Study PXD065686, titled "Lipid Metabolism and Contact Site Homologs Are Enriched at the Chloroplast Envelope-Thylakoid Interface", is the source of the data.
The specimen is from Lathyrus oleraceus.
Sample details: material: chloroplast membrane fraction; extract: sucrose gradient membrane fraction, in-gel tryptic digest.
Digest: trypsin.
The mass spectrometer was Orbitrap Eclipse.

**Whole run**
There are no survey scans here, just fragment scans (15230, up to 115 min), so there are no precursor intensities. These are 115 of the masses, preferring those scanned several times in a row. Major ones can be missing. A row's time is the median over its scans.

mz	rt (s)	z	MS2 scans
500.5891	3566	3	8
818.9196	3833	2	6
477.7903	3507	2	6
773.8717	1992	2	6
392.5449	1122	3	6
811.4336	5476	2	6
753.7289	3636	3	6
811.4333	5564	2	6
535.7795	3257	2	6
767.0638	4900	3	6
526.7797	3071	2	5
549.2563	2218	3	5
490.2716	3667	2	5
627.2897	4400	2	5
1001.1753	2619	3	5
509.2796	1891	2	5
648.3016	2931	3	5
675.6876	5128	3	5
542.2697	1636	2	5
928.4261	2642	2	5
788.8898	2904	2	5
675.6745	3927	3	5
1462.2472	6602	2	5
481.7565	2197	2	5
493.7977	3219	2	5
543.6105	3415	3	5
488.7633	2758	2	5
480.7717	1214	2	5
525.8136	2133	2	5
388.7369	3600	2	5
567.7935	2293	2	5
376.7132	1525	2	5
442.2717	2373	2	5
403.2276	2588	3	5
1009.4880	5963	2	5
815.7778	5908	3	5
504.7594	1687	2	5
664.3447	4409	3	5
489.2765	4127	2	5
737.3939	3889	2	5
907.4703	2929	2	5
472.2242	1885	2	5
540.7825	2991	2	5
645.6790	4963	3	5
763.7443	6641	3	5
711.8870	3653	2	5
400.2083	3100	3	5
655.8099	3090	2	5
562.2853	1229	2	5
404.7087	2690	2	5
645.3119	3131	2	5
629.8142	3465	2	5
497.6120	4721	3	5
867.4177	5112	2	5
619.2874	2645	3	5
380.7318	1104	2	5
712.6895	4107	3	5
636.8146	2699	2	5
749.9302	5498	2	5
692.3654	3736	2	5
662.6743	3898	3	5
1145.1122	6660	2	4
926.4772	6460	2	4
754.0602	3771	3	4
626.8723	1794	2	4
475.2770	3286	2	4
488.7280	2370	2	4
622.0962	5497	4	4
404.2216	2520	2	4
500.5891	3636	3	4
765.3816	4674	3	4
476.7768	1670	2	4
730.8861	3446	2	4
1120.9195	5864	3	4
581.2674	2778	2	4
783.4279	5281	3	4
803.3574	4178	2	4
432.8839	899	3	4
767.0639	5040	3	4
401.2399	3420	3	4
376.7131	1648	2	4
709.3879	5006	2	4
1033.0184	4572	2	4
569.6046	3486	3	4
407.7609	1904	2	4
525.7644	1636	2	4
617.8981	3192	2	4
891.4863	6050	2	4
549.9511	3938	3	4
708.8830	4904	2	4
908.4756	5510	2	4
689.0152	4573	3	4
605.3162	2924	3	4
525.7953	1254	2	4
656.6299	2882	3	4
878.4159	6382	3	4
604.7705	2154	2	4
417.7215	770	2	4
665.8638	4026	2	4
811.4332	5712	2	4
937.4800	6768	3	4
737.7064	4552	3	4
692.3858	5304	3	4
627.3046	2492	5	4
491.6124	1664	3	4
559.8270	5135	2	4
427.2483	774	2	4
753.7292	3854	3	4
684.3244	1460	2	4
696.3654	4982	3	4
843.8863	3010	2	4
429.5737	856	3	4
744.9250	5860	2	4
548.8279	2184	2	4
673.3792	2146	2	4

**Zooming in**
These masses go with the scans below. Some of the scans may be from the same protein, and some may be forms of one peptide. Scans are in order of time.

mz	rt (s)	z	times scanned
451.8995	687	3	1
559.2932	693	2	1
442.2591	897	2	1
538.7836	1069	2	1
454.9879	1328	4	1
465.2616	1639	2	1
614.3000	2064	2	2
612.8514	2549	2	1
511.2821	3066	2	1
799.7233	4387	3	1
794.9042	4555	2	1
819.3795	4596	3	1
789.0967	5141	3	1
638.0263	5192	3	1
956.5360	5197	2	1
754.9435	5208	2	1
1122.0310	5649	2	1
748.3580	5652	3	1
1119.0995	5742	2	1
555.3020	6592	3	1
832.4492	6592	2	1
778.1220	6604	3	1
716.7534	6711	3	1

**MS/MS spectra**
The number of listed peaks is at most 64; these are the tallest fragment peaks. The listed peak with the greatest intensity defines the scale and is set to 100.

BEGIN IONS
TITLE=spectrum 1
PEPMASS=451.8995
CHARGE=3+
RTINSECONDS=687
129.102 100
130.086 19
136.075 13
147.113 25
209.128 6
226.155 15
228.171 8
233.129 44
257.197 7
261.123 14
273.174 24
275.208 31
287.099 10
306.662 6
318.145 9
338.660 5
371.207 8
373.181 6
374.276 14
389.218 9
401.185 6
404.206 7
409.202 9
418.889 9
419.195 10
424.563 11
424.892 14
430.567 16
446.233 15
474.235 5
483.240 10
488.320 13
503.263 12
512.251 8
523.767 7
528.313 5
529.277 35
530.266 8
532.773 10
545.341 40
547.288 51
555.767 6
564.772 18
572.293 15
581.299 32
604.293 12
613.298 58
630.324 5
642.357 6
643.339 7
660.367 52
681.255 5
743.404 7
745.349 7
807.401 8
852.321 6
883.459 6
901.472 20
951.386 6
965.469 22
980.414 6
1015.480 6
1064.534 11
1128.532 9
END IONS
Call: KPYGTM(ox)DGNVKK (prob. 99%)
Protein: Cytochrome P450 monooxygenase 37 (KIW84_044339, A0A9D5AVA3)
Fragment assignments: {"y1": 147.113, "y2": 275.208, "y3": 374.276, "y4": 488.320, "y5": 545.341, "y5^2+": 273.174, "y6": 660.367, "y7": 807.401, "y7^2+": 404.206, "y9": 965.469, "y9^2+": 483.240, "y10": 1128.532, "y10^2+": 564.772, "y11^2+": 613.298, "y11^3+": 409.202, "b2": 226.155, "b3": 389.218, "b5": 547.288, "b9": 980.414, "b11^2+": 604.293, "y1-H2O": 129.102, "y1-NH3": 130.086, "y2-H2O": 257.197, "y5-NH3": 528.313, "y6-H2O": 642.357, "y6-NH3": 643.339, "y7-CH4SO": 743.404, "y9-CH4SO": 901.472, "y9-H2O^2+": 474.235, "y10-CH4SO": 1064.534, "y10-CH4SO^2+": 532.773, "y10-H2O^2+": 555.767, "y11-CH4SO^2+": 581.299, "b2-NH3": 209.128, "b3-H2O": 371.207, "b5-H2O": 529.277, "b5-NH3": 530.266, "b6-CH4SO": 630.324, "b6-H2O^2+": 338.660, "b7-CH4SO": 745.349, "b10-CH4SO": 1015.480, "precursor-CH4SO^3+": 430.567, "int. VK": 228.171, "int. PY-CO": 233.129, "int. PY": 261.123, "int. DGN": 287.099, "int. PYG": 318.145, "int. PYGT": 419.195, "int. PYGTM(ox)D": 681.255, "Y immonium": 136.075}

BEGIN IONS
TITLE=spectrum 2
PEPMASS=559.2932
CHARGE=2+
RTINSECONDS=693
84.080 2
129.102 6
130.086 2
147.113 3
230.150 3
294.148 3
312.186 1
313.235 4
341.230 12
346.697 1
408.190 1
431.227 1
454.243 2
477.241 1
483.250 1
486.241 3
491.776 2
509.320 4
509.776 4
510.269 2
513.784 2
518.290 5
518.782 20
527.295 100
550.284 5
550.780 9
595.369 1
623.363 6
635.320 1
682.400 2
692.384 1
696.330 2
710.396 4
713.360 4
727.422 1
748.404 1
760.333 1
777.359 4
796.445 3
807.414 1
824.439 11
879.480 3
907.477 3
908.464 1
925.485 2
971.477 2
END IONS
Call: RAIPANSNM(ox)K (prob. 99%)
Protein: Cytochrome P450 monooxygenase 37 (KIW84_044339, A0A9D5AVA3)
Fragment assignments: {"y1": 147.113, "y2": 294.148, "y3": 408.190, "y7": 777.359, "b3": 341.230, "b5": 509.320, "b6": 623.363, "b6^2+": 312.186, "b7": 710.396, "b8": 824.439, "b9": 971.477, "b9^2+": 486.241, "y1-H2O": 129.102, "y1-NH3": 130.086, "y2-CH4SO": 230.150, "y4-CH4SO": 431.227, "y7-CH4SO": 713.360, "y7-NH3": 760.333, "b7-H2O": 692.384, "b7-H2O^2+": 346.697, "b8-NH3": 807.414, "b9-CH4SO": 907.477, "a3": 313.235, "a6": 595.369, "a7": 682.400, "a8": 796.445, "precursor-CH4SO^2+": 527.295, "precursor-H2O^2+": 550.284, "precursor-NH3^2+": 550.780, "K-NH3 immonium": 84.080}

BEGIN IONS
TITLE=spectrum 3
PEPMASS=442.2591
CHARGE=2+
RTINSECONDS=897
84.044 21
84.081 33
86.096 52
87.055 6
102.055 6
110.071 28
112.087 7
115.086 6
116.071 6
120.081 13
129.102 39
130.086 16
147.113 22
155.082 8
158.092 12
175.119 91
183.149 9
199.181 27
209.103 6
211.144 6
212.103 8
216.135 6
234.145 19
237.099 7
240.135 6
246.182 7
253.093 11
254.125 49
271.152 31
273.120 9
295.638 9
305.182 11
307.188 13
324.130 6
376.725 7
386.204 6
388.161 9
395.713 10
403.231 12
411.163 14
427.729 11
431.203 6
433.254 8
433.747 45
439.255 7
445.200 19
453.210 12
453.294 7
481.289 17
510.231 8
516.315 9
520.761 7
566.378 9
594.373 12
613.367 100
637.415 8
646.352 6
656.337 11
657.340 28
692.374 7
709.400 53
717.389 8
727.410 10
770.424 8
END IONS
Call: NRPILDR (prob. 99%)
Protein: PDZ domain-containing protein (KIW84_075429, A0A9D4VWN6)
Fragment assignments: {"y1": 175.119, "y3": 403.231, "y4": 516.315, "y5": 613.367, "y5^2+": 307.188, "b2": 271.152, "b4": 481.289, "b5": 594.373, "b6": 709.400, "y1-NH3": 158.092, "y2-NH3": 273.120, "y3-NH3": 386.204, "y6-NH3^2+": 376.725, "b2-NH3": 254.125, "b6-NH3": 692.374, "a1": 87.055, "a4": 453.294, "a5": 566.378, "precursor-H2O^2+": 433.254, "precursor-NH3^2+": 433.747, "int. PI-CO": 183.149, "int. PI": 211.144, "int. PILD": 439.255, "L/I immonium": 86.096, "R-NH3 immonium": 112.087}

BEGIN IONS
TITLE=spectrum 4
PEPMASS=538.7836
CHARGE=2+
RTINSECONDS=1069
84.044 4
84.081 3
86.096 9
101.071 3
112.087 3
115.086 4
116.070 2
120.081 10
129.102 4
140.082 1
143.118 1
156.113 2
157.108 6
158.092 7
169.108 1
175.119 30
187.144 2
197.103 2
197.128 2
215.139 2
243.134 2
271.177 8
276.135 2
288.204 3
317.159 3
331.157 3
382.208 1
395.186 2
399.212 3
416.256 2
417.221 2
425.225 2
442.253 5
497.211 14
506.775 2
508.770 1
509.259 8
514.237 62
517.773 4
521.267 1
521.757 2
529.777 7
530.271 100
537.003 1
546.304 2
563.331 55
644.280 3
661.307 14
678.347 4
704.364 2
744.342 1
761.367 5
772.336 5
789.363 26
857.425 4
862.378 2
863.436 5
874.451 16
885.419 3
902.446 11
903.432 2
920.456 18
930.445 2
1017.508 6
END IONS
Call: RGGQDFQIR (prob. 99%)
Protein: PDZ domain-containing protein (KIW84_075429, A0A9D4VWN6)
Fragment assignments: {"y1": 175.119, "y2": 288.204, "y4": 563.331, "y7": 863.436, "y8": 920.456, "b4": 399.212, "b5": 514.237, "b6": 661.307, "b6^2+": 331.157, "b7": 789.363, "b7^2+": 395.186, "b8": 902.446, "y1-H2O": 157.108, "y1-NH3": 158.092, "y2-NH3": 271.177, "y4-NH3": 546.304, "y8-NH3": 903.432, "b2-NH3": 197.103, "b5-NH3": 497.211, "b6-NH3": 644.280, "b7-NH3": 772.336, "b8-NH3": 885.419, "a7": 761.367, "a8": 874.451, "precursor-H2O^2+": 529.777, "precursor-NH3^2+": 530.271, "int. FQ": 276.135, "Q-NH3 immonium": 84.044, "L/I immonium": 86.096, "Q immonium": 101.071, "R-NH3 immonium": 112.087, "F immonium": 120.081}

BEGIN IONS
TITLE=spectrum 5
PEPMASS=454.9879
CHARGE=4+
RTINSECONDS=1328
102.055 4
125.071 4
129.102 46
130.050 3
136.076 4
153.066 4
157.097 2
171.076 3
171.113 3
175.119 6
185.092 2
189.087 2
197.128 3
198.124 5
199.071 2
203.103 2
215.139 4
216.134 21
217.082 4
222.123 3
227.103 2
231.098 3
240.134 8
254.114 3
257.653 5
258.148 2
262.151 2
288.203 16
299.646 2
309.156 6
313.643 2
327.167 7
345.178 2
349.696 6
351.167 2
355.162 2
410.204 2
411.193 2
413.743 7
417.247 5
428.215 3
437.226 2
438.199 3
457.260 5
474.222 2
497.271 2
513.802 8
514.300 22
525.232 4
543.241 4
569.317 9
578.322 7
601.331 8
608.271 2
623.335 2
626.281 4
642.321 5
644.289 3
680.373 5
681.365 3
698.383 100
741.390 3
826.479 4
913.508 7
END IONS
Call: EKSESTELSKPSPEIR (prob. 99%)
Protein: Protein TRIGALACTOSYLDIACYLGLYCEROL 5, chloroplastic (KIW84_051389, A0A9D4WJW9)
Fragment assignments: {"y1": 175.119, "y2": 288.203, "y3": 417.247, "y4": 514.300, "y4^2+": 257.653, "y5": 601.331, "y6": 698.383, "y6^2+": 349.696, "y7": 826.479, "y7^2+": 413.743, "y8": 913.508, "y8^2+": 457.260, "y9^2+": 513.802, "y10^2+": 578.322, "b2": 258.148, "b3": 345.178, "b4": 474.222, "y4-NH3": 497.271, "y6-H2O": 680.373, "y10-H2O^2+": 569.317, "b2-H2O": 240.134, "b3-H2O": 327.167, "b5-H2O": 543.241, "b6-H2O": 644.289, "a1": 102.055, "int. PS-CO": 157.097, "int. ST-H2O": 171.076, "int. PS": 185.092, "int. ST": 189.087, "int. KS-H2O": 198.124, "int. SE-H2O": 199.071, "int. TE-CO": 203.103, "int. KS": 216.134, "int. SE": 217.082, "int. PE": 227.103, "int. TE": 231.098}

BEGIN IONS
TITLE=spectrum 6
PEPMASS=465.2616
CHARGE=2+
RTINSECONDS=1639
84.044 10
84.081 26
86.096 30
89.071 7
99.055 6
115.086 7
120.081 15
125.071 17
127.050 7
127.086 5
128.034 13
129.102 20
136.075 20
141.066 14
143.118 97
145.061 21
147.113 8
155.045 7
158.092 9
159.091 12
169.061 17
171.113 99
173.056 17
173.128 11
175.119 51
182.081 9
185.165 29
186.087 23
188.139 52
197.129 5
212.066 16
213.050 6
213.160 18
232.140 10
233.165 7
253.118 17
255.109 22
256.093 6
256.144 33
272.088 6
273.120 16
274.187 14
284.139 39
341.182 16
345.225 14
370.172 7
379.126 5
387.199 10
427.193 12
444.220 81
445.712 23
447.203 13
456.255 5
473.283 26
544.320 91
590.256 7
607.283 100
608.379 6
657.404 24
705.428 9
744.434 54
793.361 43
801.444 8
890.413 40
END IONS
Call: ANSLAQLGR (prob. 99%)
Protein: Fructose-bisphosphate aldolase (KIW84_065976, A0A9D4WGV9)
Fragment assignments: {"y1": 175.119, "y2": 232.140, "y3": 345.225, "y4": 473.283, "y5": 544.320, "y6": 657.404, "y7": 744.434, "b2": 186.087, "b3": 273.120, "b2-NH3": 169.061, "b3-H2O": 255.109, "b3-NH3": 256.093, "a2": 158.092, "precursor-H2O^2+": 456.255, "Q-NH3 immonium": 84.044, "L/I immonium": 86.096}

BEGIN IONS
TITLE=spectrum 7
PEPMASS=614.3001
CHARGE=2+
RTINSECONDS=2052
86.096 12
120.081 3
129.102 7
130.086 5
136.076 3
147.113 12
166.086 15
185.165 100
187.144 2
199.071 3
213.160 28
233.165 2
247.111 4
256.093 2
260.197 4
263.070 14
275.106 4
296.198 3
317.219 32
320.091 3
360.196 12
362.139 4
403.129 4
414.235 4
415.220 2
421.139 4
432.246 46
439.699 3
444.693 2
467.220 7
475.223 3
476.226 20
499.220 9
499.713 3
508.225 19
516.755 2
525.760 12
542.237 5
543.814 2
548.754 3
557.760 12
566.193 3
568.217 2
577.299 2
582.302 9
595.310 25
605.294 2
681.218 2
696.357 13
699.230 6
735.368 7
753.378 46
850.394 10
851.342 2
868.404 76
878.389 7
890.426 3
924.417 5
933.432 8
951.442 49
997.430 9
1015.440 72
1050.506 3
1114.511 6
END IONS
Call: LVM(ox)DGTYN(deam)GIK (prob. 99%)
Protein: Cytochrome P450 monooxygenase 37 (KIW84_044339, A0A9D5AVA3)
Fragment assignments: {"y1": 147.113, "y2": 260.197, "y3": 317.219, "y4": 432.246, "y5": 595.310, "y6": 696.357, "y7": 753.378, "y8": 868.404, "y9": 1015.440, "y9^2+": 508.225, "y10": 1114.511, "y10^2+": 557.760, "b2": 213.160, "b3": 360.196, "b4": 475.223, "y1-H2O": 129.102, "y1-NH3": 130.086, "y4-H2O": 414.235, "y4-NH3": 415.220, "y7-H2O": 735.368, "y8-H2O": 850.394, "y9-CH4SO": 951.442, "y9-H2O": 997.430, "y9-CH4SO^2+": 476.226, "y9-H2O^2+": 499.220, "y9-NH3^2+": 499.713, "y10-CH4SO": 1050.506, "y10-CH4SO^2+": 525.760, "y10-H2O^2+": 548.754, "b3-CH4SO": 296.198, "a2": 185.165, "precursor-CH4SO^2+": 582.302, "precursor-H2O^2+": 605.294, "int. VM(ox)": 247.111, "int. M(ox)D": 263.070, "int. M(ox)DG": 320.091, "int. VM(ox)D": 362.139, "int. M(ox)DGT": 421.139, "L/I immonium": 86.096, "Y immonium": 136.076}

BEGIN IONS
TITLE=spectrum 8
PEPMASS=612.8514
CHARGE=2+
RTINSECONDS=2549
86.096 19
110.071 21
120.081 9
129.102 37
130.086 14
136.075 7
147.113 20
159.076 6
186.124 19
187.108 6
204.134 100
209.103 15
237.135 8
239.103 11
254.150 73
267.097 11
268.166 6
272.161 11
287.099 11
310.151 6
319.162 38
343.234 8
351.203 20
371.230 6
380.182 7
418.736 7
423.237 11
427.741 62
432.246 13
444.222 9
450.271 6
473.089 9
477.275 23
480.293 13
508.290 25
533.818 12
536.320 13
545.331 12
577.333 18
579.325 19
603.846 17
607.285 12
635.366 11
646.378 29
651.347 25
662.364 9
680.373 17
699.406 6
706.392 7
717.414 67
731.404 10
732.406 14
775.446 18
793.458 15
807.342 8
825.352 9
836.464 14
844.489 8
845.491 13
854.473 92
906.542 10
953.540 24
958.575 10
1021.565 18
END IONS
Call: ASLVHATLIDGK (prob. 99%)
Protein: Cytochrome P450 monooxygenase 37 (KIW84_044339, A0A9D5AVA3)
Fragment assignments: {"y1": 147.113, "y2": 204.134, "y3": 319.162, "y4": 432.246, "y5": 545.331, "y6": 646.378, "y7": 717.414, "y8": 854.473, "y8^2+": 427.741, "y9": 953.540, "y9^2+": 477.275, "y10^2+": 533.818, "y11^2+": 577.333, "b2": 159.076, "b3": 272.161, "b4": 371.230, "b5": 508.290, "b6": 579.325, "b7": 680.373, "b8": 793.458, "b9": 906.542, "b10": 1021.565, "y1-H2O": 129.102, "y1-NH3": 130.086, "y2-H2O": 186.124, "y2-NH3": 187.108, "y7-H2O": 699.406, "y8-H2O": 836.464, "y8-H2O^2+": 418.736, "b3-H2O": 254.150, "b7-H2O": 662.364, "b8-H2O": 775.446, "a4": 343.234, "a5": 480.293, "precursor-H2O^2+": 603.846, "int. HA": 209.103, "int. VH": 237.135, "int. HAT": 310.151, "int. HATL": 423.237, "L/I immonium": 86.096, "H immonium": 110.071}

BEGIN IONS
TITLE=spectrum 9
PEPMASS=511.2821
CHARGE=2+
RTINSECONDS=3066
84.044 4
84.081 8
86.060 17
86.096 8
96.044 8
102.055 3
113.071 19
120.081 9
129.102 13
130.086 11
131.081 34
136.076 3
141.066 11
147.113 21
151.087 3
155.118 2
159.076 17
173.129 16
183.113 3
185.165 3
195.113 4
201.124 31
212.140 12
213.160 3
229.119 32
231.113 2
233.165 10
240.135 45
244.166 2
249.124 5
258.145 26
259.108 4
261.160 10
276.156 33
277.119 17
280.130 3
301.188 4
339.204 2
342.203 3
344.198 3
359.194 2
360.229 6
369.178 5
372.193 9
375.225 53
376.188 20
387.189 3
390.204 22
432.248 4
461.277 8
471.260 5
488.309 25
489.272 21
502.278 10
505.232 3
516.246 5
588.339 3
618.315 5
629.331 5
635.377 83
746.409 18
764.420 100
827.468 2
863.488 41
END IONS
Call: GTVEFIVEK (prob. 99%)
Protein: Cytochrome P450 monooxygenase 37 (KIW84_044339, A0A9D5AVA3)
Fragment assignments: {"y1": 147.113, "y2": 276.156, "y3": 375.225, "y4": 488.309, "y5": 635.377, "y6": 764.420, "y7": 863.488, "y7^2+": 432.248, "b2": 159.076, "b3": 258.145, "b4": 387.189, "b7": 746.409, "y1-H2O": 129.102, "y1-NH3": 130.086, "b2-H2O": 141.066, "b3-H2O": 240.135, "b4-H2O": 369.178, "b5-H2O": 516.246, "b6-H2O": 629.331, "a2": 131.081, "a4": 359.194, "precursor-H2O^2+": 502.278, "int. TV-CO": 173.129, "int. TV-H2O": 183.113, "int. IV-CO": 185.165, "int. TV": 201.124, "int. IV": 213.160, "int. VE": 229.119, "int. FI-CO": 233.165, "int. EF-CO": 249.124, "int. EF-H2O": 259.108, "int. FI": 261.160, "int. EF": 277.119, "int. IVE": 342.203, "int. FIV": 360.229, "int. EFI-H2O": 372.193, "int. VEF": 376.188, "int. EFI": 390.204, "int. VEFI": 489.272, "E-H2O immonium": 84.044, "K-NH3 immonium": 84.081, "L/I immonium": 86.096, "E immonium": 102.055, "F immonium": 120.081}

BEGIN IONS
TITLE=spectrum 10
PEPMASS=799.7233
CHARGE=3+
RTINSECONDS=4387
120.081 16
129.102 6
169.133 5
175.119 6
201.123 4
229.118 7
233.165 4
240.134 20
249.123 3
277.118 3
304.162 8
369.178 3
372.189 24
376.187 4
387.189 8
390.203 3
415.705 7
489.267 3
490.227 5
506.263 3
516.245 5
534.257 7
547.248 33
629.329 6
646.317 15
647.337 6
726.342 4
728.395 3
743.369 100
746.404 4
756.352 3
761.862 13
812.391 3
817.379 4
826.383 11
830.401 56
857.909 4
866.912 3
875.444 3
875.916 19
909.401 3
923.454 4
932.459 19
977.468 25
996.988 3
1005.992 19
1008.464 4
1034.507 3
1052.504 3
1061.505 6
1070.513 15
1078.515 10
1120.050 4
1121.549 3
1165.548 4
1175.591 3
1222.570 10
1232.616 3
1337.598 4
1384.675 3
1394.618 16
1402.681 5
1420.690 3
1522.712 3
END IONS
Relative to scan 9, the neutral mass is about 1375.60 Da heavier. Recurring here: scan 9's b4 and b7. Shifted by that mass, divided by the ion's charge: that scan's y1 to 1522.712 (y15 here), y7^2+ to 1120.050 (y21^2+ here).
Call: GTVEFIVEKGDGSTFSPVGGEER (prob. 99%)
Protein: Cytochrome P450 monooxygenase 37 (KIW84_044339, A0A9D5AVA3)
Fragment assignments: {"y1": 175.119, "y2": 304.162, "y4": 490.227, "y5": 547.248, "y6": 646.317, "y7": 743.369, "y7^2+": 372.189, "y8": 830.401, "y8^2+": 415.705, "y9": 977.468, "y10": 1078.515, "y11": 1165.548, "y12": 1222.570, "y13": 1337.598, "y14": 1394.618, "y15": 1522.712, "y15^2+": 761.862, "y16^2+": 826.383, "y17^2+": 875.916, "y18^2+": 932.459, "y19^2+": 1005.992, "y20^2+": 1070.513, "y21^2+": 1120.050, "b4": 387.189, "b5": 534.257, "b6": 647.337, "b7": 746.404, "b8": 875.444, "b11": 1175.591, "b12": 1232.616, "b14": 1420.690, "y7-NH3": 726.342, "y8-H2O": 812.391, "y16-H2O^2+": 817.379, "y17-H2O^2+": 866.912, "y18-H2O^2+": 923.454, "y19-H2O^2+": 996.988, "b3-H2O": 240.134, "b4-H2O": 369.178, "b5-H2O": 516.245, "b6-H2O": 629.329, "b7-H2O": 728.395, "b14-H2O": 1402.681, "a5": 506.263, "int. TV": 201.123, "int. VE": 229.118, "int. TF": 249.123, "int. EF": 277.118, "int. VEF": 376.187, "int. EFI": 390.203, "F immonium": 120.081}

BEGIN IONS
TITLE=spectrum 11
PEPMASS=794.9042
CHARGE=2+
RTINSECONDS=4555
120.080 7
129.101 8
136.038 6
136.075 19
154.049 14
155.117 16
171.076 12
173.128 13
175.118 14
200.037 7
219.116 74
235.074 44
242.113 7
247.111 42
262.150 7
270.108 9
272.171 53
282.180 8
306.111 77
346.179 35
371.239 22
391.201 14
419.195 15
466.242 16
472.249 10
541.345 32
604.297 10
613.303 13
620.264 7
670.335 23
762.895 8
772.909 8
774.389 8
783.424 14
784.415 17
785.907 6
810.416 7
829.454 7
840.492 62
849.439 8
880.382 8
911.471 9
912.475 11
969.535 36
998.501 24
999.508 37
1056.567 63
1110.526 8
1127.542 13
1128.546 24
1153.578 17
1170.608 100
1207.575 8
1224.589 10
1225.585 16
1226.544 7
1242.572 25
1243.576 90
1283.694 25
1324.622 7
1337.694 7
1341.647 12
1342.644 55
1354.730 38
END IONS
Call: SM(ox)ALNSEGLEGLVPR (prob. 99%)
Protein: Tubulin alpha-6 chain (KIW84_065747, A0A9D4WHQ0)
Fragment assignments: {"y1": 175.118, "y2": 272.171, "y3": 371.239, "y5": 541.345, "y8": 840.492, "y9": 969.535, "y10": 1056.567, "y11": 1170.608, "y12": 1283.694, "y13": 1354.730, "b2": 235.074, "b3": 306.111, "b4": 419.195, "b6": 620.264, "y11-NH3": 1153.578, "y13-NH3": 1337.694, "b2-CH4SO": 171.076, "b3-CH4SO": 242.113, "a4": 391.201}

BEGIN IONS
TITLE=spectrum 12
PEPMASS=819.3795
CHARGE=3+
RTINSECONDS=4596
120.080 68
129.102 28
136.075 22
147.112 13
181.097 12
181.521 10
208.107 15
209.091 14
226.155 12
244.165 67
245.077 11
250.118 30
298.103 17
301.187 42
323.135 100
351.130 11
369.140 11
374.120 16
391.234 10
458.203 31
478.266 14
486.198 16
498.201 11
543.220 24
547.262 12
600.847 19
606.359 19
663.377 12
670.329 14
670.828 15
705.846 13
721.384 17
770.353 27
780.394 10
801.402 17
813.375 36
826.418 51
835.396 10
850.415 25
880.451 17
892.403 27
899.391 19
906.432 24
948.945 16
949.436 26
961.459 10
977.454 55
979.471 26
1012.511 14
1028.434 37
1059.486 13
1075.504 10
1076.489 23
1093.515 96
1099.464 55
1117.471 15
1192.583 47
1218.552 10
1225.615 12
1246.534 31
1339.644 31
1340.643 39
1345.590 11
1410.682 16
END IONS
Call: QPNYGLDEEAFVNEEDKSFPK (prob. 99%)
Protein: Tubulin alpha-6 chain (KIW84_065747, A0A9D4WHQ0)
Fragment assignments: {"y1": 147.112, "y2": 244.165, "y3": 391.234, "y4": 478.266, "y5": 606.359, "y6": 721.384, "y8": 979.471, "y9": 1093.515, "y9^2+": 547.262, "y10": 1192.583, "y11": 1339.644, "y11^2+": 670.329, "y12": 1410.682, "y12^2+": 705.846, "y15^2+": 892.403, "y16^2+": 948.945, "y17^2+": 977.454, "b10": 1117.471, "y1-H2O": 129.102, "y2-H2O": 226.155, "y8-H2O": 961.459, "y9-H2O": 1075.504, "y9-NH3": 1076.489, "b2-H2O": 208.107, "b2-NH3": 209.091, "b3-NH3": 323.135, "b4-NH3": 486.198, "b5-NH3": 543.220, "b7-H2O": 770.353, "b8-H2O": 899.391, "b9-H2O": 1028.434, "b10-H2O": 1099.464, "b11-H2O": 1246.534, "b12-H2O": 1345.590, "precursor-H2O^3+": 813.375, "int. DE": 245.077, "int. DEE": 374.120, "F immonium": 120.080, "Y immonium": 136.075, "y11^2+ isotope": 670.828, "y11 isotope": 1340.643}

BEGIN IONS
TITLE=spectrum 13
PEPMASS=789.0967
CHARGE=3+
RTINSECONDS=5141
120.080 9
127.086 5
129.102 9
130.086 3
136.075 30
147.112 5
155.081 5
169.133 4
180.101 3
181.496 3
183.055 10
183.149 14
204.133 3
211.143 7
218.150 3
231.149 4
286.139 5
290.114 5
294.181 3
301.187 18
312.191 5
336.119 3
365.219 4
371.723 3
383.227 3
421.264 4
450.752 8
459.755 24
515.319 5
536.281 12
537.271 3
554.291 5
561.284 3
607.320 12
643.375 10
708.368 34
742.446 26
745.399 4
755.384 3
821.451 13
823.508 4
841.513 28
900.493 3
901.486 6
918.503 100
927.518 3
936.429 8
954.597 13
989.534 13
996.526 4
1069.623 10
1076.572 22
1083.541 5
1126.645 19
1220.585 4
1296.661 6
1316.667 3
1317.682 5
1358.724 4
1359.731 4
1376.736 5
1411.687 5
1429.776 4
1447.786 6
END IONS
Call: KTATIQVVIDGYSAPLTAGNFAK (prob. 99%)
Protein: Cytochrome P450 monooxygenase 37 (KIW84_044339, A0A9D5AVA3)
Fragment assignments: {"y1": 147.112, "y2": 218.150, "y3": 365.219, "y5": 536.281, "y6": 607.320, "y7": 708.368, "y8": 821.451, "y9": 918.503, "y9^2+": 459.755, "y10": 989.534, "y11": 1076.572, "y13": 1296.661, "y14": 1411.687, "b3": 301.187, "b5": 515.319, "b6": 643.375, "b7": 742.446, "b7^2+": 371.723, "b8": 841.513, "b8^2+": 421.264, "b9": 954.597, "b10": 1069.623, "b11": 1126.645, "b13": 1376.736, "b14": 1447.786, "y1-H2O": 129.102, "y1-NH3": 130.086, "y9-H2O": 900.493, "y9-NH3": 901.486, "y9-H2O^2+": 450.752, "b8-H2O": 823.508, "b13-H2O": 1358.724, "b14-H2O": 1429.776, "int. PL-CO": 183.149, "int. PL": 211.143, "int. IDG": 286.139, "int. PLT-H2O": 294.181, "int. PLT": 312.191, "int. DGY": 336.119, "int. APLT": 383.227, "int. PLTAGN": 554.291, "F immonium": 120.080, "Y immonium": 136.075, "b13-H2O isotope": 1359.731}

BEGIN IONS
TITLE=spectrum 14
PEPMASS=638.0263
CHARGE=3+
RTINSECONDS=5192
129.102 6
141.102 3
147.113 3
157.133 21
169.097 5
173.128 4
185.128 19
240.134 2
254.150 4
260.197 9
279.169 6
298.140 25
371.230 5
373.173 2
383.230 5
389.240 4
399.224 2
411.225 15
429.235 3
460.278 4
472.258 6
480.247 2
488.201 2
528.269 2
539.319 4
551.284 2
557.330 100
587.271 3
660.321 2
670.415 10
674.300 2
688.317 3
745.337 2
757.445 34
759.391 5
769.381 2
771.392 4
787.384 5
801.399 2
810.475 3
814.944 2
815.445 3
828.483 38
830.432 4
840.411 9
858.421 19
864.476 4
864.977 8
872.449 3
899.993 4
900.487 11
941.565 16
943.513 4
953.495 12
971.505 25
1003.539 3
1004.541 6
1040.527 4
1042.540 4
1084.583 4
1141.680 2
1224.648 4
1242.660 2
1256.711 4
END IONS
Call: IAVDEKDSILASIPAELK (prob. 99%)
Protein: Cytochrome P450 monooxygenase 37 (KIW84_044339, A0A9D5AVA3)
Fragment assignments: {"y1": 147.113, "y2": 260.197, "y3": 389.240, "y4": 460.278, "y5": 557.330, "y5^2+": 279.169, "y6": 670.415, "y7": 757.445, "y8": 828.483, "y9": 941.565, "y11": 1141.680, "y12": 1256.711, "y15^2+": 814.944, "y16^2+": 864.476, "y17^2+": 899.993, "b2": 185.128, "b4": 399.224, "b5": 528.269, "b7": 771.392, "b8": 858.421, "b9": 971.505, "b10": 1084.583, "b12": 1242.660, "y1-H2O": 129.102, "y3-H2O": 371.230, "y5-H2O": 539.319, "y8-H2O": 810.475, "b8-H2O": 840.411, "b9-H2O": 953.495, "b12-H2O": 1224.648, "a2": 157.133, "a9": 943.513, "int. PA-CO": 141.102, "int. PA": 169.097, "int. PAE": 298.140, "int. DEK": 373.173, "int. IPAE": 411.225, "int. DSIL": 429.235, "int. DEKD": 488.201, "y15^2+ isotope": 815.445, "y16^2+ isotope": 864.977}

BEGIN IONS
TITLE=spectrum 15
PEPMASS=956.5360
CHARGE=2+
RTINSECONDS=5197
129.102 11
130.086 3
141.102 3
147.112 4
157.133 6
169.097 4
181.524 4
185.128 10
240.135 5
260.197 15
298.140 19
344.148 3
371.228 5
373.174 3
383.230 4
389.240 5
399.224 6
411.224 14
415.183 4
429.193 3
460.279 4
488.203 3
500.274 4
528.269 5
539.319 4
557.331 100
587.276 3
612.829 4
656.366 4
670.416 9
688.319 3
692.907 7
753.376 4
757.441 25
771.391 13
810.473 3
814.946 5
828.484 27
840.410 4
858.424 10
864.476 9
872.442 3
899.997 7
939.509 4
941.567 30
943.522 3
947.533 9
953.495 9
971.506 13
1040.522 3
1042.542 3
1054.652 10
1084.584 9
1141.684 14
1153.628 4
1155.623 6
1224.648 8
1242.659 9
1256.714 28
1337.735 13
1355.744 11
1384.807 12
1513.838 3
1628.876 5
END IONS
Same neutral mass as scan 14, at another charge and at about the same time. Recurring here: scan 14's y7, y8, y9, y11, y12, y15^2+, y16^2+ and y17^2+.
Call: IAVDEKDSILASIPAELK (prob. 99%)
Protein: Cytochrome P450 monooxygenase 37 (KIW84_044339, A0A9D5AVA3)
Fragment assignments: {"y1": 147.112, "y2": 260.197, "y3": 389.240, "y4": 460.279, "y5": 557.331, "y6": 670.416, "y7": 757.441, "y8": 828.484, "y9": 941.567, "y10": 1054.652, "y11": 1141.684, "y12": 1256.714, "y13": 1384.807, "y13^2+": 692.907, "y14": 1513.838, "y15": 1628.876, "y15^2+": 814.946, "y16^2+": 864.476, "y17^2+": 899.997, "b2": 185.128, "b4": 399.224, "b5": 528.269, "b6": 656.366, "b7": 771.391, "b8": 858.424, "b9": 971.506, "b10": 1084.584, "b11": 1155.623, "b12": 1242.659, "b13": 1355.744, "y1-H2O": 129.102, "y1-NH3": 130.086, "y3-H2O": 371.228, "y5-H2O": 539.319, "y8-H2O": 810.473, "b7-H2O": 753.376, "b8-H2O": 840.410, "b9-H2O": 953.495, "b12-H2O": 1224.648, "b12-H2O^2+": 612.829, "b13-H2O": 1337.735, "a2": 157.133, "a5": 500.274, "precursor-H2O^2+": 947.533, "int. PA-CO": 141.102, "int. PA": 169.097, "int. PAE": 298.140, "int. VDE": 344.148, "int. DEK": 373.174, "int. IPAE": 411.224, "int. AVDE": 415.183}

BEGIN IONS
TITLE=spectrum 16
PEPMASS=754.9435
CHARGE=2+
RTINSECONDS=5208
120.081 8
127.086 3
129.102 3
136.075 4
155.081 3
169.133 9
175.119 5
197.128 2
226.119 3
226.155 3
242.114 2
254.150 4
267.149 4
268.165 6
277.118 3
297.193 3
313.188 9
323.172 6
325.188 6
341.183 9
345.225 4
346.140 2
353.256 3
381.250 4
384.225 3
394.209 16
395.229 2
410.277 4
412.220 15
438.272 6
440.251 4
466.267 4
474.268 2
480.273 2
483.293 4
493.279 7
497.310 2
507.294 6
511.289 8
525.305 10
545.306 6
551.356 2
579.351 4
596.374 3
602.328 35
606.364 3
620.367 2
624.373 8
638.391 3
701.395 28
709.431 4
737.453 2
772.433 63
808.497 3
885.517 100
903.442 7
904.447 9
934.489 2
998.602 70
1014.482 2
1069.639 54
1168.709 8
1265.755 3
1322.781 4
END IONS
Call: VSGPVAIIAVGAEVAR (prob. 99%)
Protein: PDZ domain-containing protein (KIW84_075429, A0A9D4VWN6)
Fragment assignments: {"y1": 175.119, "y3": 345.225, "y4": 474.268, "y5": 545.306, "y6": 602.328, "y7": 701.395, "y8": 772.433, "y9": 885.517, "y10": 998.602, "y11": 1069.639, "y12": 1168.709, "y13": 1265.755, "y14": 1322.781, "b4": 341.183, "b5": 440.251, "b6": 511.289, "b7": 624.373, "b8": 737.453, "b9": 808.497, "b3-H2O": 226.119, "b4-H2O": 323.172, "b6-H2O": 493.279, "b7-H2O": 606.364, "a4": 313.188, "a6": 483.293, "a7": 596.374, "int. GP-CO": 127.086, "int. GP": 155.081, "int. PV-CO": 169.133, "int. PV": 197.128, "int. SGP": 242.114, "int. GPV": 254.150, "int. PVA": 268.165, "int. GPVA": 325.188, "int. PVAI": 381.250}

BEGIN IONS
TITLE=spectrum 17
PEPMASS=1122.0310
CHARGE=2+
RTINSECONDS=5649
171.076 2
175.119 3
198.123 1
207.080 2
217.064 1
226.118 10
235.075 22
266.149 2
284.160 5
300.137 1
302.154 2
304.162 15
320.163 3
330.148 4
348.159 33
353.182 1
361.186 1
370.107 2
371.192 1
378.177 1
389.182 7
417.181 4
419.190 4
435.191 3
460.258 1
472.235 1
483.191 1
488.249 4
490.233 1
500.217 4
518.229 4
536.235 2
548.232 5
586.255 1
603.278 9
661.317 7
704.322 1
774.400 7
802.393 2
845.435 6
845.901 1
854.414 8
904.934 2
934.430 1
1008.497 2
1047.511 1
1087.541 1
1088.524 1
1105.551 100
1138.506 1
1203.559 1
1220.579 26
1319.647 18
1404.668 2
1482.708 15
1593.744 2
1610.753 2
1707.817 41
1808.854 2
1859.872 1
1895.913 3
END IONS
Call: M(ox)SLSTPQYVDPYALLEDER (prob. 99%)
Protein: Tubulin alpha-6 chain (KIW84_065747, A0A9D4WHQ0)
Fragment assignments: {"y1": 175.119, "y2": 304.162, "y3": 419.190, "y4": 548.232, "y5": 661.317, "y6": 774.400, "y7": 845.435, "y8": 1008.497, "y9": 1105.551, "y10": 1220.579, "y11": 1319.647, "y12": 1482.708, "y13": 1610.753, "y14": 1707.817, "y14^2+": 854.414, "y15": 1808.854, "y15^2+": 904.934, "y16": 1895.913, "b2": 235.075, "b3": 348.159, "b4": 435.191, "b5": 536.235, "b10": 1138.506, "y9-H2O": 1087.541, "y9-NH3": 1088.524, "y10-NH3": 1203.559, "y13-NH3": 1593.744, "y14-NH3^2+": 845.901, "b2-CH4SO": 171.076, "b2-H2O": 217.064, "b3-CH4SO": 284.160, "b3-H2O": 330.148, "b4-CH4SO": 371.192, "b4-H2O": 417.181, "b5-H2O": 518.229, "a2": 207.080, "a3": 320.163, "int. PQ-CO": 198.123, "int. PQ": 226.118, "int. PQY": 389.182, "int. PQYV": 488.249, "int. TPQY": 490.233, "int. PQYVD": 603.278}

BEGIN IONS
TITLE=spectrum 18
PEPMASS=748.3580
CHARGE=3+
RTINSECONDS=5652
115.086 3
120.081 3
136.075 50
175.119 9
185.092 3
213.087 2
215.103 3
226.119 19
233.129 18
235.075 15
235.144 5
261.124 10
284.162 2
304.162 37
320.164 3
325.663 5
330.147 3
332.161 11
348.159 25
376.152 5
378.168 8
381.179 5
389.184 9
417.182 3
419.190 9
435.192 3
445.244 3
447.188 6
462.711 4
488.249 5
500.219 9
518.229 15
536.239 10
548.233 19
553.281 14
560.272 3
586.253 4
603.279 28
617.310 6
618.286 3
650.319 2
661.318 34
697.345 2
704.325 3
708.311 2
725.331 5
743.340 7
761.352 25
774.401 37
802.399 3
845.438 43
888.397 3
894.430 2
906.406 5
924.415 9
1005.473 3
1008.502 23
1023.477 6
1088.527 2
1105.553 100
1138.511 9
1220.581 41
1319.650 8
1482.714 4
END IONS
Same neutral mass as scan 17, at another charge and at about the same time. The peaks in common include that scan's y5, y6, y7, y8, y9, y10, y11 and y12.
Call: M(ox)SLSTPQYVDPYALLEDER (prob. 99%)
Protein: Tubulin alpha-6 chain (KIW84_065747, A0A9D4WHQ0)
Fragment assignments: {"y1": 175.119, "y2": 304.162, "y3": 419.190, "y4": 548.233, "y5": 661.318, "y6": 774.401, "y7": 845.438, "y8": 1008.502, "y9": 1105.553, "y9^2+": 553.281, "y10": 1220.581, "y11": 1319.650, "y12": 1482.714, "b2": 235.075, "b3": 348.159, "b4": 435.192, "b5": 536.239, "b7": 761.352, "b8": 924.415, "b9": 1023.477, "b10": 1138.511, "y9-NH3": 1088.527, "b3-CH4SO": 284.162, "b3-H2O": 330.147, "b4-H2O": 417.182, "b5-H2O": 518.229, "b7-H2O": 743.340, "b8-H2O": 906.406, "b9-H2O": 1005.473, "a3": 320.164, "int. DP-CO": 185.092, "int. DP": 213.087, "int. VD": 215.103, "int. PQ": 226.119, "int. PY-CO": 233.129, "int. PY": 261.124, "int. PYA": 332.161, "int. DPY": 376.152, "int. YVD": 378.168, "int. PQY": 389.184, "int. PYAL": 445.244, "int. DPYA": 447.188, "int. PQYV": 488.249, "int. PQYVD": 603.279, "Y immonium": 136.075}

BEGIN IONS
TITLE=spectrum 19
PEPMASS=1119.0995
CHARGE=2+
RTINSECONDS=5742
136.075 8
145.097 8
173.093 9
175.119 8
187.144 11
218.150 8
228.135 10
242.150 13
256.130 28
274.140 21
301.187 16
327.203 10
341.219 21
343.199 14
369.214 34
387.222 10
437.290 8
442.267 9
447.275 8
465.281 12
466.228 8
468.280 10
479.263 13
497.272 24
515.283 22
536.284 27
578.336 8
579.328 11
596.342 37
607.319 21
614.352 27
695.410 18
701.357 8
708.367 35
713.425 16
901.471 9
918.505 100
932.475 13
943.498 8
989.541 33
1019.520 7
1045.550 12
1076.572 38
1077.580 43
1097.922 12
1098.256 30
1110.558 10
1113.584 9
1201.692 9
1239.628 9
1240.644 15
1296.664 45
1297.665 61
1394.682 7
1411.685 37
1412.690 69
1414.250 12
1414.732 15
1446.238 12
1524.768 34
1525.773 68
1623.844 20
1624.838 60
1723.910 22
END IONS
Against scan 13, the neutral mass is about 128.08 Da lighter. The peaks in common include that scan's y5, y6, y7, y9, y10, y11, y13 and y14. Shifted by that mass: that scan's b6 to 515.283 (b5 here), b7 to 614.352 (b6 here), b8 to 713.425 (b7 here).
Call: TATIQVVIDGYSAPLTAGNFAK (prob. 99%)
Protein: Cytochrome P450 monooxygenase 37 (KIW84_044339, A0A9D5AVA3)
Fragment assignments: {"y2": 218.150, "y4": 479.263, "y5": 536.284, "y6": 607.319, "y7": 708.367, "y9": 918.505, "y10": 989.541, "y11": 1076.572, "y12": 1239.628, "y13": 1296.664, "y14": 1411.685, "y15": 1524.768, "y16": 1623.844, "b2": 173.093, "b3": 274.140, "b4": 387.222, "b5": 515.283, "b6": 614.352, "b7": 713.425, "y9-NH3": 901.471, "b3-H2O": 256.130, "b4-H2O": 369.214, "b5-H2O": 497.272, "b6-H2O": 596.342, "b7-H2O": 695.410, "a2": 145.097, "int. QV": 228.135, "int. IQ": 242.150, "int. QVV": 327.203, "int. IQV": 341.219, "int. TIQ": 343.199, "int. TIQV": 442.267, "Y immonium": 136.075, "y11 isotope": 1077.580, "y13 isotope": 1297.665}

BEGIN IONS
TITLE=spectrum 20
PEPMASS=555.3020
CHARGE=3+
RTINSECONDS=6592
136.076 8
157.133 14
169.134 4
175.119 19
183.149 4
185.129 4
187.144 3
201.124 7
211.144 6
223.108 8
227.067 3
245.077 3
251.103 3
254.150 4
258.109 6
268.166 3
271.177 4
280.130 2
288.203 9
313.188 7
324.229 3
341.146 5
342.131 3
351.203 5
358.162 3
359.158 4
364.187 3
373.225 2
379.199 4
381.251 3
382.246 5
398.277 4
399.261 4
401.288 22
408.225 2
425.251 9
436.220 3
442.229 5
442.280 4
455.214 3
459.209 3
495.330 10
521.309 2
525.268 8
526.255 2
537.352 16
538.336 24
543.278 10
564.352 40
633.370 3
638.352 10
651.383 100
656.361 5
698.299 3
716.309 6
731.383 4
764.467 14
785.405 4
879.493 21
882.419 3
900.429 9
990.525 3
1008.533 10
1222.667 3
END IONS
Call: AIQETLEDISYLLR (prob. 99%)
Protein: Cytochrome P450 monooxygenase 37 (KIW84_044339, A0A9D5AVA3)
Fragment assignments: {"y1": 175.119, "y2": 288.203, "y3": 401.288, "y4": 564.352, "y5": 651.383, "y6": 764.467, "y7": 879.493, "y8": 1008.533, "y10": 1222.667, "b2": 185.129, "b3": 313.188, "b4": 442.229, "b5": 543.278, "b6": 656.361, "b7": 785.405, "b8": 900.429, "y2-NH3": 271.177, "y5-H2O": 633.370, "y8-H2O": 990.525, "y12-H2O^2+": 731.383, "b5-H2O": 525.268, "b5-NH3": 526.255, "b6-H2O": 638.352, "b8-H2O": 882.419, "a2": 157.133, "int. IS": 201.124, "int. SY-CO": 223.108, "int. ED-H2O": 227.067, "int. ED": 245.077, "int. SY": 251.103, "int. QE": 258.109, "int. QET-H2O": 341.146, "int. LED": 358.162, "int. QET": 359.158, "int. ISY": 364.187, "int. TLED": 459.209, "Y immonium": 136.076}

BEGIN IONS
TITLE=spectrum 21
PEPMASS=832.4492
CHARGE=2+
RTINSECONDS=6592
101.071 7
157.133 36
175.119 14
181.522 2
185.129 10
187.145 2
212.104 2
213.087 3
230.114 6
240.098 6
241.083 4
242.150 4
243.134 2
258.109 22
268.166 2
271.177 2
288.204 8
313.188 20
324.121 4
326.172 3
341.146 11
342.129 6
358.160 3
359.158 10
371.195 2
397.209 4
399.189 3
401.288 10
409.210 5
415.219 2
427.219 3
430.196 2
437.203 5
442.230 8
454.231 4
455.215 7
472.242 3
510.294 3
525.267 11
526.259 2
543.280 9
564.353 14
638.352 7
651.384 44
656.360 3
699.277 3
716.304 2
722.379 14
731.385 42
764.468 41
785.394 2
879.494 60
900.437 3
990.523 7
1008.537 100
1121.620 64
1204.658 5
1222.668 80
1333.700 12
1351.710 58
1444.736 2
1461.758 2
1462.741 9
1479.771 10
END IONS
Same neutral mass as scan 20, in a different charge state and at about the same time. The peaks in common include scan 20's y2, y3, y4, y5, y6, y7, y8 and y10.
Call: AIQETLEDISYLLR (prob. 99%)
Protein: Cytochrome P450 monooxygenase 37 (KIW84_044339, A0A9D5AVA3)
Fragment assignments: {"y1": 175.119, "y2": 288.204, "y3": 401.288, "y4": 564.353, "y5": 651.384, "y6": 764.468, "y7": 879.494, "y8": 1008.537, "y9": 1121.620, "y10": 1222.668, "y11": 1351.710, "y12": 1479.771, "b2": 185.129, "b3": 313.188, "b4": 442.230, "b5": 543.280, "b6": 656.360, "b8": 900.437, "y2-NH3": 271.177, "y8-H2O": 990.523, "y10-H2O": 1204.658, "y11-H2O": 1333.700, "y12-H2O": 1461.758, "y12-NH3": 1462.741, "y12-H2O^2+": 731.385, "b5-H2O": 525.267, "b6-H2O": 638.352, "a2": 157.133, "int. QE-CO": 230.114, "int. QE-H2O": 240.098, "int. IQ": 242.150, "int. LE": 243.134, "int. QE": 258.109, "int. QET-H2O": 341.146, "int. LED": 358.160, "int. QET": 359.158, "int. IQE": 371.195, "int. IQET": 472.242, "Q immonium": 101.071}

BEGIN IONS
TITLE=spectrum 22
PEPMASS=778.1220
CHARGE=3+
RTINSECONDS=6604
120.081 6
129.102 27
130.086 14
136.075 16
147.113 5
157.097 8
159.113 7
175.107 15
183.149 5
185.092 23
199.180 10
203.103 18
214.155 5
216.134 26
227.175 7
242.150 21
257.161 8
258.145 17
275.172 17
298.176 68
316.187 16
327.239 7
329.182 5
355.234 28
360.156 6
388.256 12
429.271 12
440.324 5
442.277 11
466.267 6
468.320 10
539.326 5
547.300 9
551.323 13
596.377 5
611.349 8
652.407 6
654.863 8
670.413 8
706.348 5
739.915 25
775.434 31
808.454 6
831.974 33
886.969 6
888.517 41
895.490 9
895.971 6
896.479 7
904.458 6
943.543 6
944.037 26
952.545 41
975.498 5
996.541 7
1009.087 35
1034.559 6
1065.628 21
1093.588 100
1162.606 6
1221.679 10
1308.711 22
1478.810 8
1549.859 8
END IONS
Call: TTLLQLLAGISKPTSGSIYIQK (prob. 99%)
Protein: ABC transporter I member 11 (KIW84_035469, A0A9D4Y1D5)
Fragment assignments: {"y1": 147.113, "y2": 275.172, "y3": 388.256, "y4": 551.323, "y7": 808.454, "y8": 895.490, "y9": 996.541, "y10": 1093.588, "y10^2+": 547.300, "y11": 1221.679, "y11^2+": 611.349, "y12": 1308.711, "y12^2+": 654.863, "y14": 1478.810, "y14^2+": 739.915, "y15": 1549.859, "y15^2+": 775.434, "y16^2+": 831.974, "y17^2+": 888.517, "y18^2+": 952.545, "y19^2+": 1009.087, "y20^2+": 1065.628, "b2": 203.103, "b3": 316.187, "b4": 429.271, "b6": 670.413, "y1-H2O": 129.102, "y1-NH3": 130.086, "y2-H2O": 257.161, "y2-NH3": 258.145, "y18-H2O^2+": 943.543, "y18-NH3^2+": 944.037, "b2-H2O": 185.092, "b3-H2O": 298.176, "b6-H2O": 652.407, "a2": 175.107, "int. LL-CO": 199.180, "int. LQ-CO": 214.155, "int. SK": 216.134, "int. LL": 227.175, "int. LQ": 242.150, "int. AGIS": 329.182, "int. LLQ": 355.234, "int. LLQL": 468.320, "Y immonium": 136.075}

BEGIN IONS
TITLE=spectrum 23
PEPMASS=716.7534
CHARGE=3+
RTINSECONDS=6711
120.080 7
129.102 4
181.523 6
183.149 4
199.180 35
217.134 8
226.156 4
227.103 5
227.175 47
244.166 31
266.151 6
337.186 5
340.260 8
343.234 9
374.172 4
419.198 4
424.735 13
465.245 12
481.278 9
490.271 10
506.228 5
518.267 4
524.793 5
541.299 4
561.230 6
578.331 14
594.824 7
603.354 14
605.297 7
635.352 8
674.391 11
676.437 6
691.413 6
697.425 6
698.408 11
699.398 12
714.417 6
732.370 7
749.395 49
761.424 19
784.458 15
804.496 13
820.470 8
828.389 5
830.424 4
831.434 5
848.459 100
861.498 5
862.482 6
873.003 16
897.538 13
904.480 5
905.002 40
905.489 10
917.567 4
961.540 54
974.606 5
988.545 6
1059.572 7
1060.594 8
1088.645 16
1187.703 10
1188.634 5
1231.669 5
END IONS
Call: ILIPPAAGALGNVLSSAIM(ox)VPK (prob. 99%)
Protein: Protein MITOFERRINLIKE 1 (KIW84_012746, A0A9D5BIA6)
Fragment assignments: {"y2": 244.166, "y3": 343.234, "y4": 490.271, "y5": 603.354, "y6": 674.391, "y7": 761.424, "y8": 848.459, "y8^2+": 424.735, "y9": 961.540, "y9^2+": 481.278, "y12": 1231.669, "y19^2+": 905.002, "b2": 227.175, "b3": 340.260, "b7": 676.437, "b9": 804.496, "b11": 974.606, "b12": 1088.645, "b13": 1187.703, "y1-H2O": 129.102, "y2-H2O": 226.156, "y7-CH4SO": 697.425, "y8-CH4SO": 784.458, "y8-NH3": 831.434, "y9-CH4SO": 897.538, "y14-H2O^2+": 699.398, "y19-CH4SO^2+": 873.003, "a2": 199.180, "int. PPA": 266.151, "int. PPAA": 337.186, "int. SAIM(ox)": 419.198, "int. PPAAGA": 465.245}

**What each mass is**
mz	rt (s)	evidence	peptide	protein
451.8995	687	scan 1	KPYGTM(ox)DGNVKK	Cytochrome P450 monooxygenase 37 (A0A9D5AVA3)
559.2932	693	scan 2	RAIPANSNM(ox)K	Cytochrome P450 monooxygenase 37 (A0A9D5AVA3)
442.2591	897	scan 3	NRPILDR	PDZ domain-containing protein (A0A9D4VWN6)
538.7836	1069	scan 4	RGGQDFQIR	PDZ domain-containing protein (A0A9D4VWN6)
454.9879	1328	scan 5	EKSESTELSKPSPEIR	Protein TRIGALACTOSYLDIACYLGLYCEROL 5, chloroplastic (A0A9D4WJW9)
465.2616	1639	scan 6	ANSLAQLGR	Fructose-bisphosphate aldolase (A0A9D4WGV9)
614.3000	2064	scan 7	LVM(ox)DGTYN(deam)GIK	Cytochrome P450 monooxygenase 37 (A0A9D5AVA3)
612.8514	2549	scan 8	ASLVHATLIDGK	Cytochrome P450 monooxygenase 37 (A0A9D5AVA3)
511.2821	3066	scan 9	GTVEFIVEK	Cytochrome P450 monooxygenase 37 (A0A9D5AVA3)
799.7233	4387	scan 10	GTVEFIVEKGDGSTFSPVGGEER	Cytochrome P450 monooxygenase 37 (A0A9D5AVA3)
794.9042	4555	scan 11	SM(ox)ALNSEGLEGLVPR	Tubulin alpha-6 chain (A0A9D4WHQ0)
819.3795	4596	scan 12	QPNYGLDEEAFVNEEDKSFPK	Tubulin alpha-6 chain (A0A9D4WHQ0)
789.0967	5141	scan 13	KTATIQVVIDGYSAPLTAGNFAK	Cytochrome P450 monooxygenase 37 (A0A9D5AVA3)
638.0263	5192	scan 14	IAVDEKDSILASIPAELK	Cytochrome P450 monooxygenase 37 (A0A9D5AVA3)
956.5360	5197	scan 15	IAVDEKDSILASIPAELK	Cytochrome P450 monooxygenase 37 (A0A9D5AVA3)
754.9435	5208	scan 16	VSGPVAIIAVGAEVAR	PDZ domain-containing protein (A0A9D4VWN6)
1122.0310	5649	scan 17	M(ox)SLSTPQYVDPYALLEDER	Tubulin alpha-6 chain (A0A9D4WHQ0)
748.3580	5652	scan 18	M(ox)SLSTPQYVDPYALLEDER	Tubulin alpha-6 chain (A0A9D4WHQ0)
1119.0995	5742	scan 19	TATIQVVIDGYSAPLTAGNFAK	Cytochrome P450 monooxygenase 37 (A0A9D5AVA3)
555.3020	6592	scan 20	AIQETLEDISYLLR	Cytochrome P450 monooxygenase 37 (A0A9D5AVA3)
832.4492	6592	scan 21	AIQETLEDISYLLR	Cytochrome P450 monooxygenase 37 (A0A9D5AVA3)
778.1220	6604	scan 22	TTLLQLLAGISKPTSGSIYIQK	ABC transporter I member 11 (A0A9D4Y1D5)
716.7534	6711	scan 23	ILIPPAAGALGNVLSSAIM(ox)VPK	Protein MITOFERRINLIKE 1 (A0A9D5BIA6)

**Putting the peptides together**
- Scans 1, 2, 7, 8, 9, 10, 13, 14, 15, 19, 20 and 21: 10 peptides of Cytochrome P450 monooxygenase 37 (KIW84_044339, A0A9D5AVA3). These scans cover residues 111-134, 139-150, 154-171, 174-185 and 243-299 of its 436 residues.
- Scans 3, 4 and 16: 3 peptides of PDZ domain-containing protein (KIW84_075429, A0A9D4VWN6). These scans cover residues 171-177, 273-281 and 348-363 of its 448 residues.
- Scans 11, 12, 17 and 18: 3 peptides of Tubulin alpha-6 chain (KIW84_065747, A0A9D4WHQ0). These scans cover residues 91-111, 130-144 and 188-206 of its 215 residues.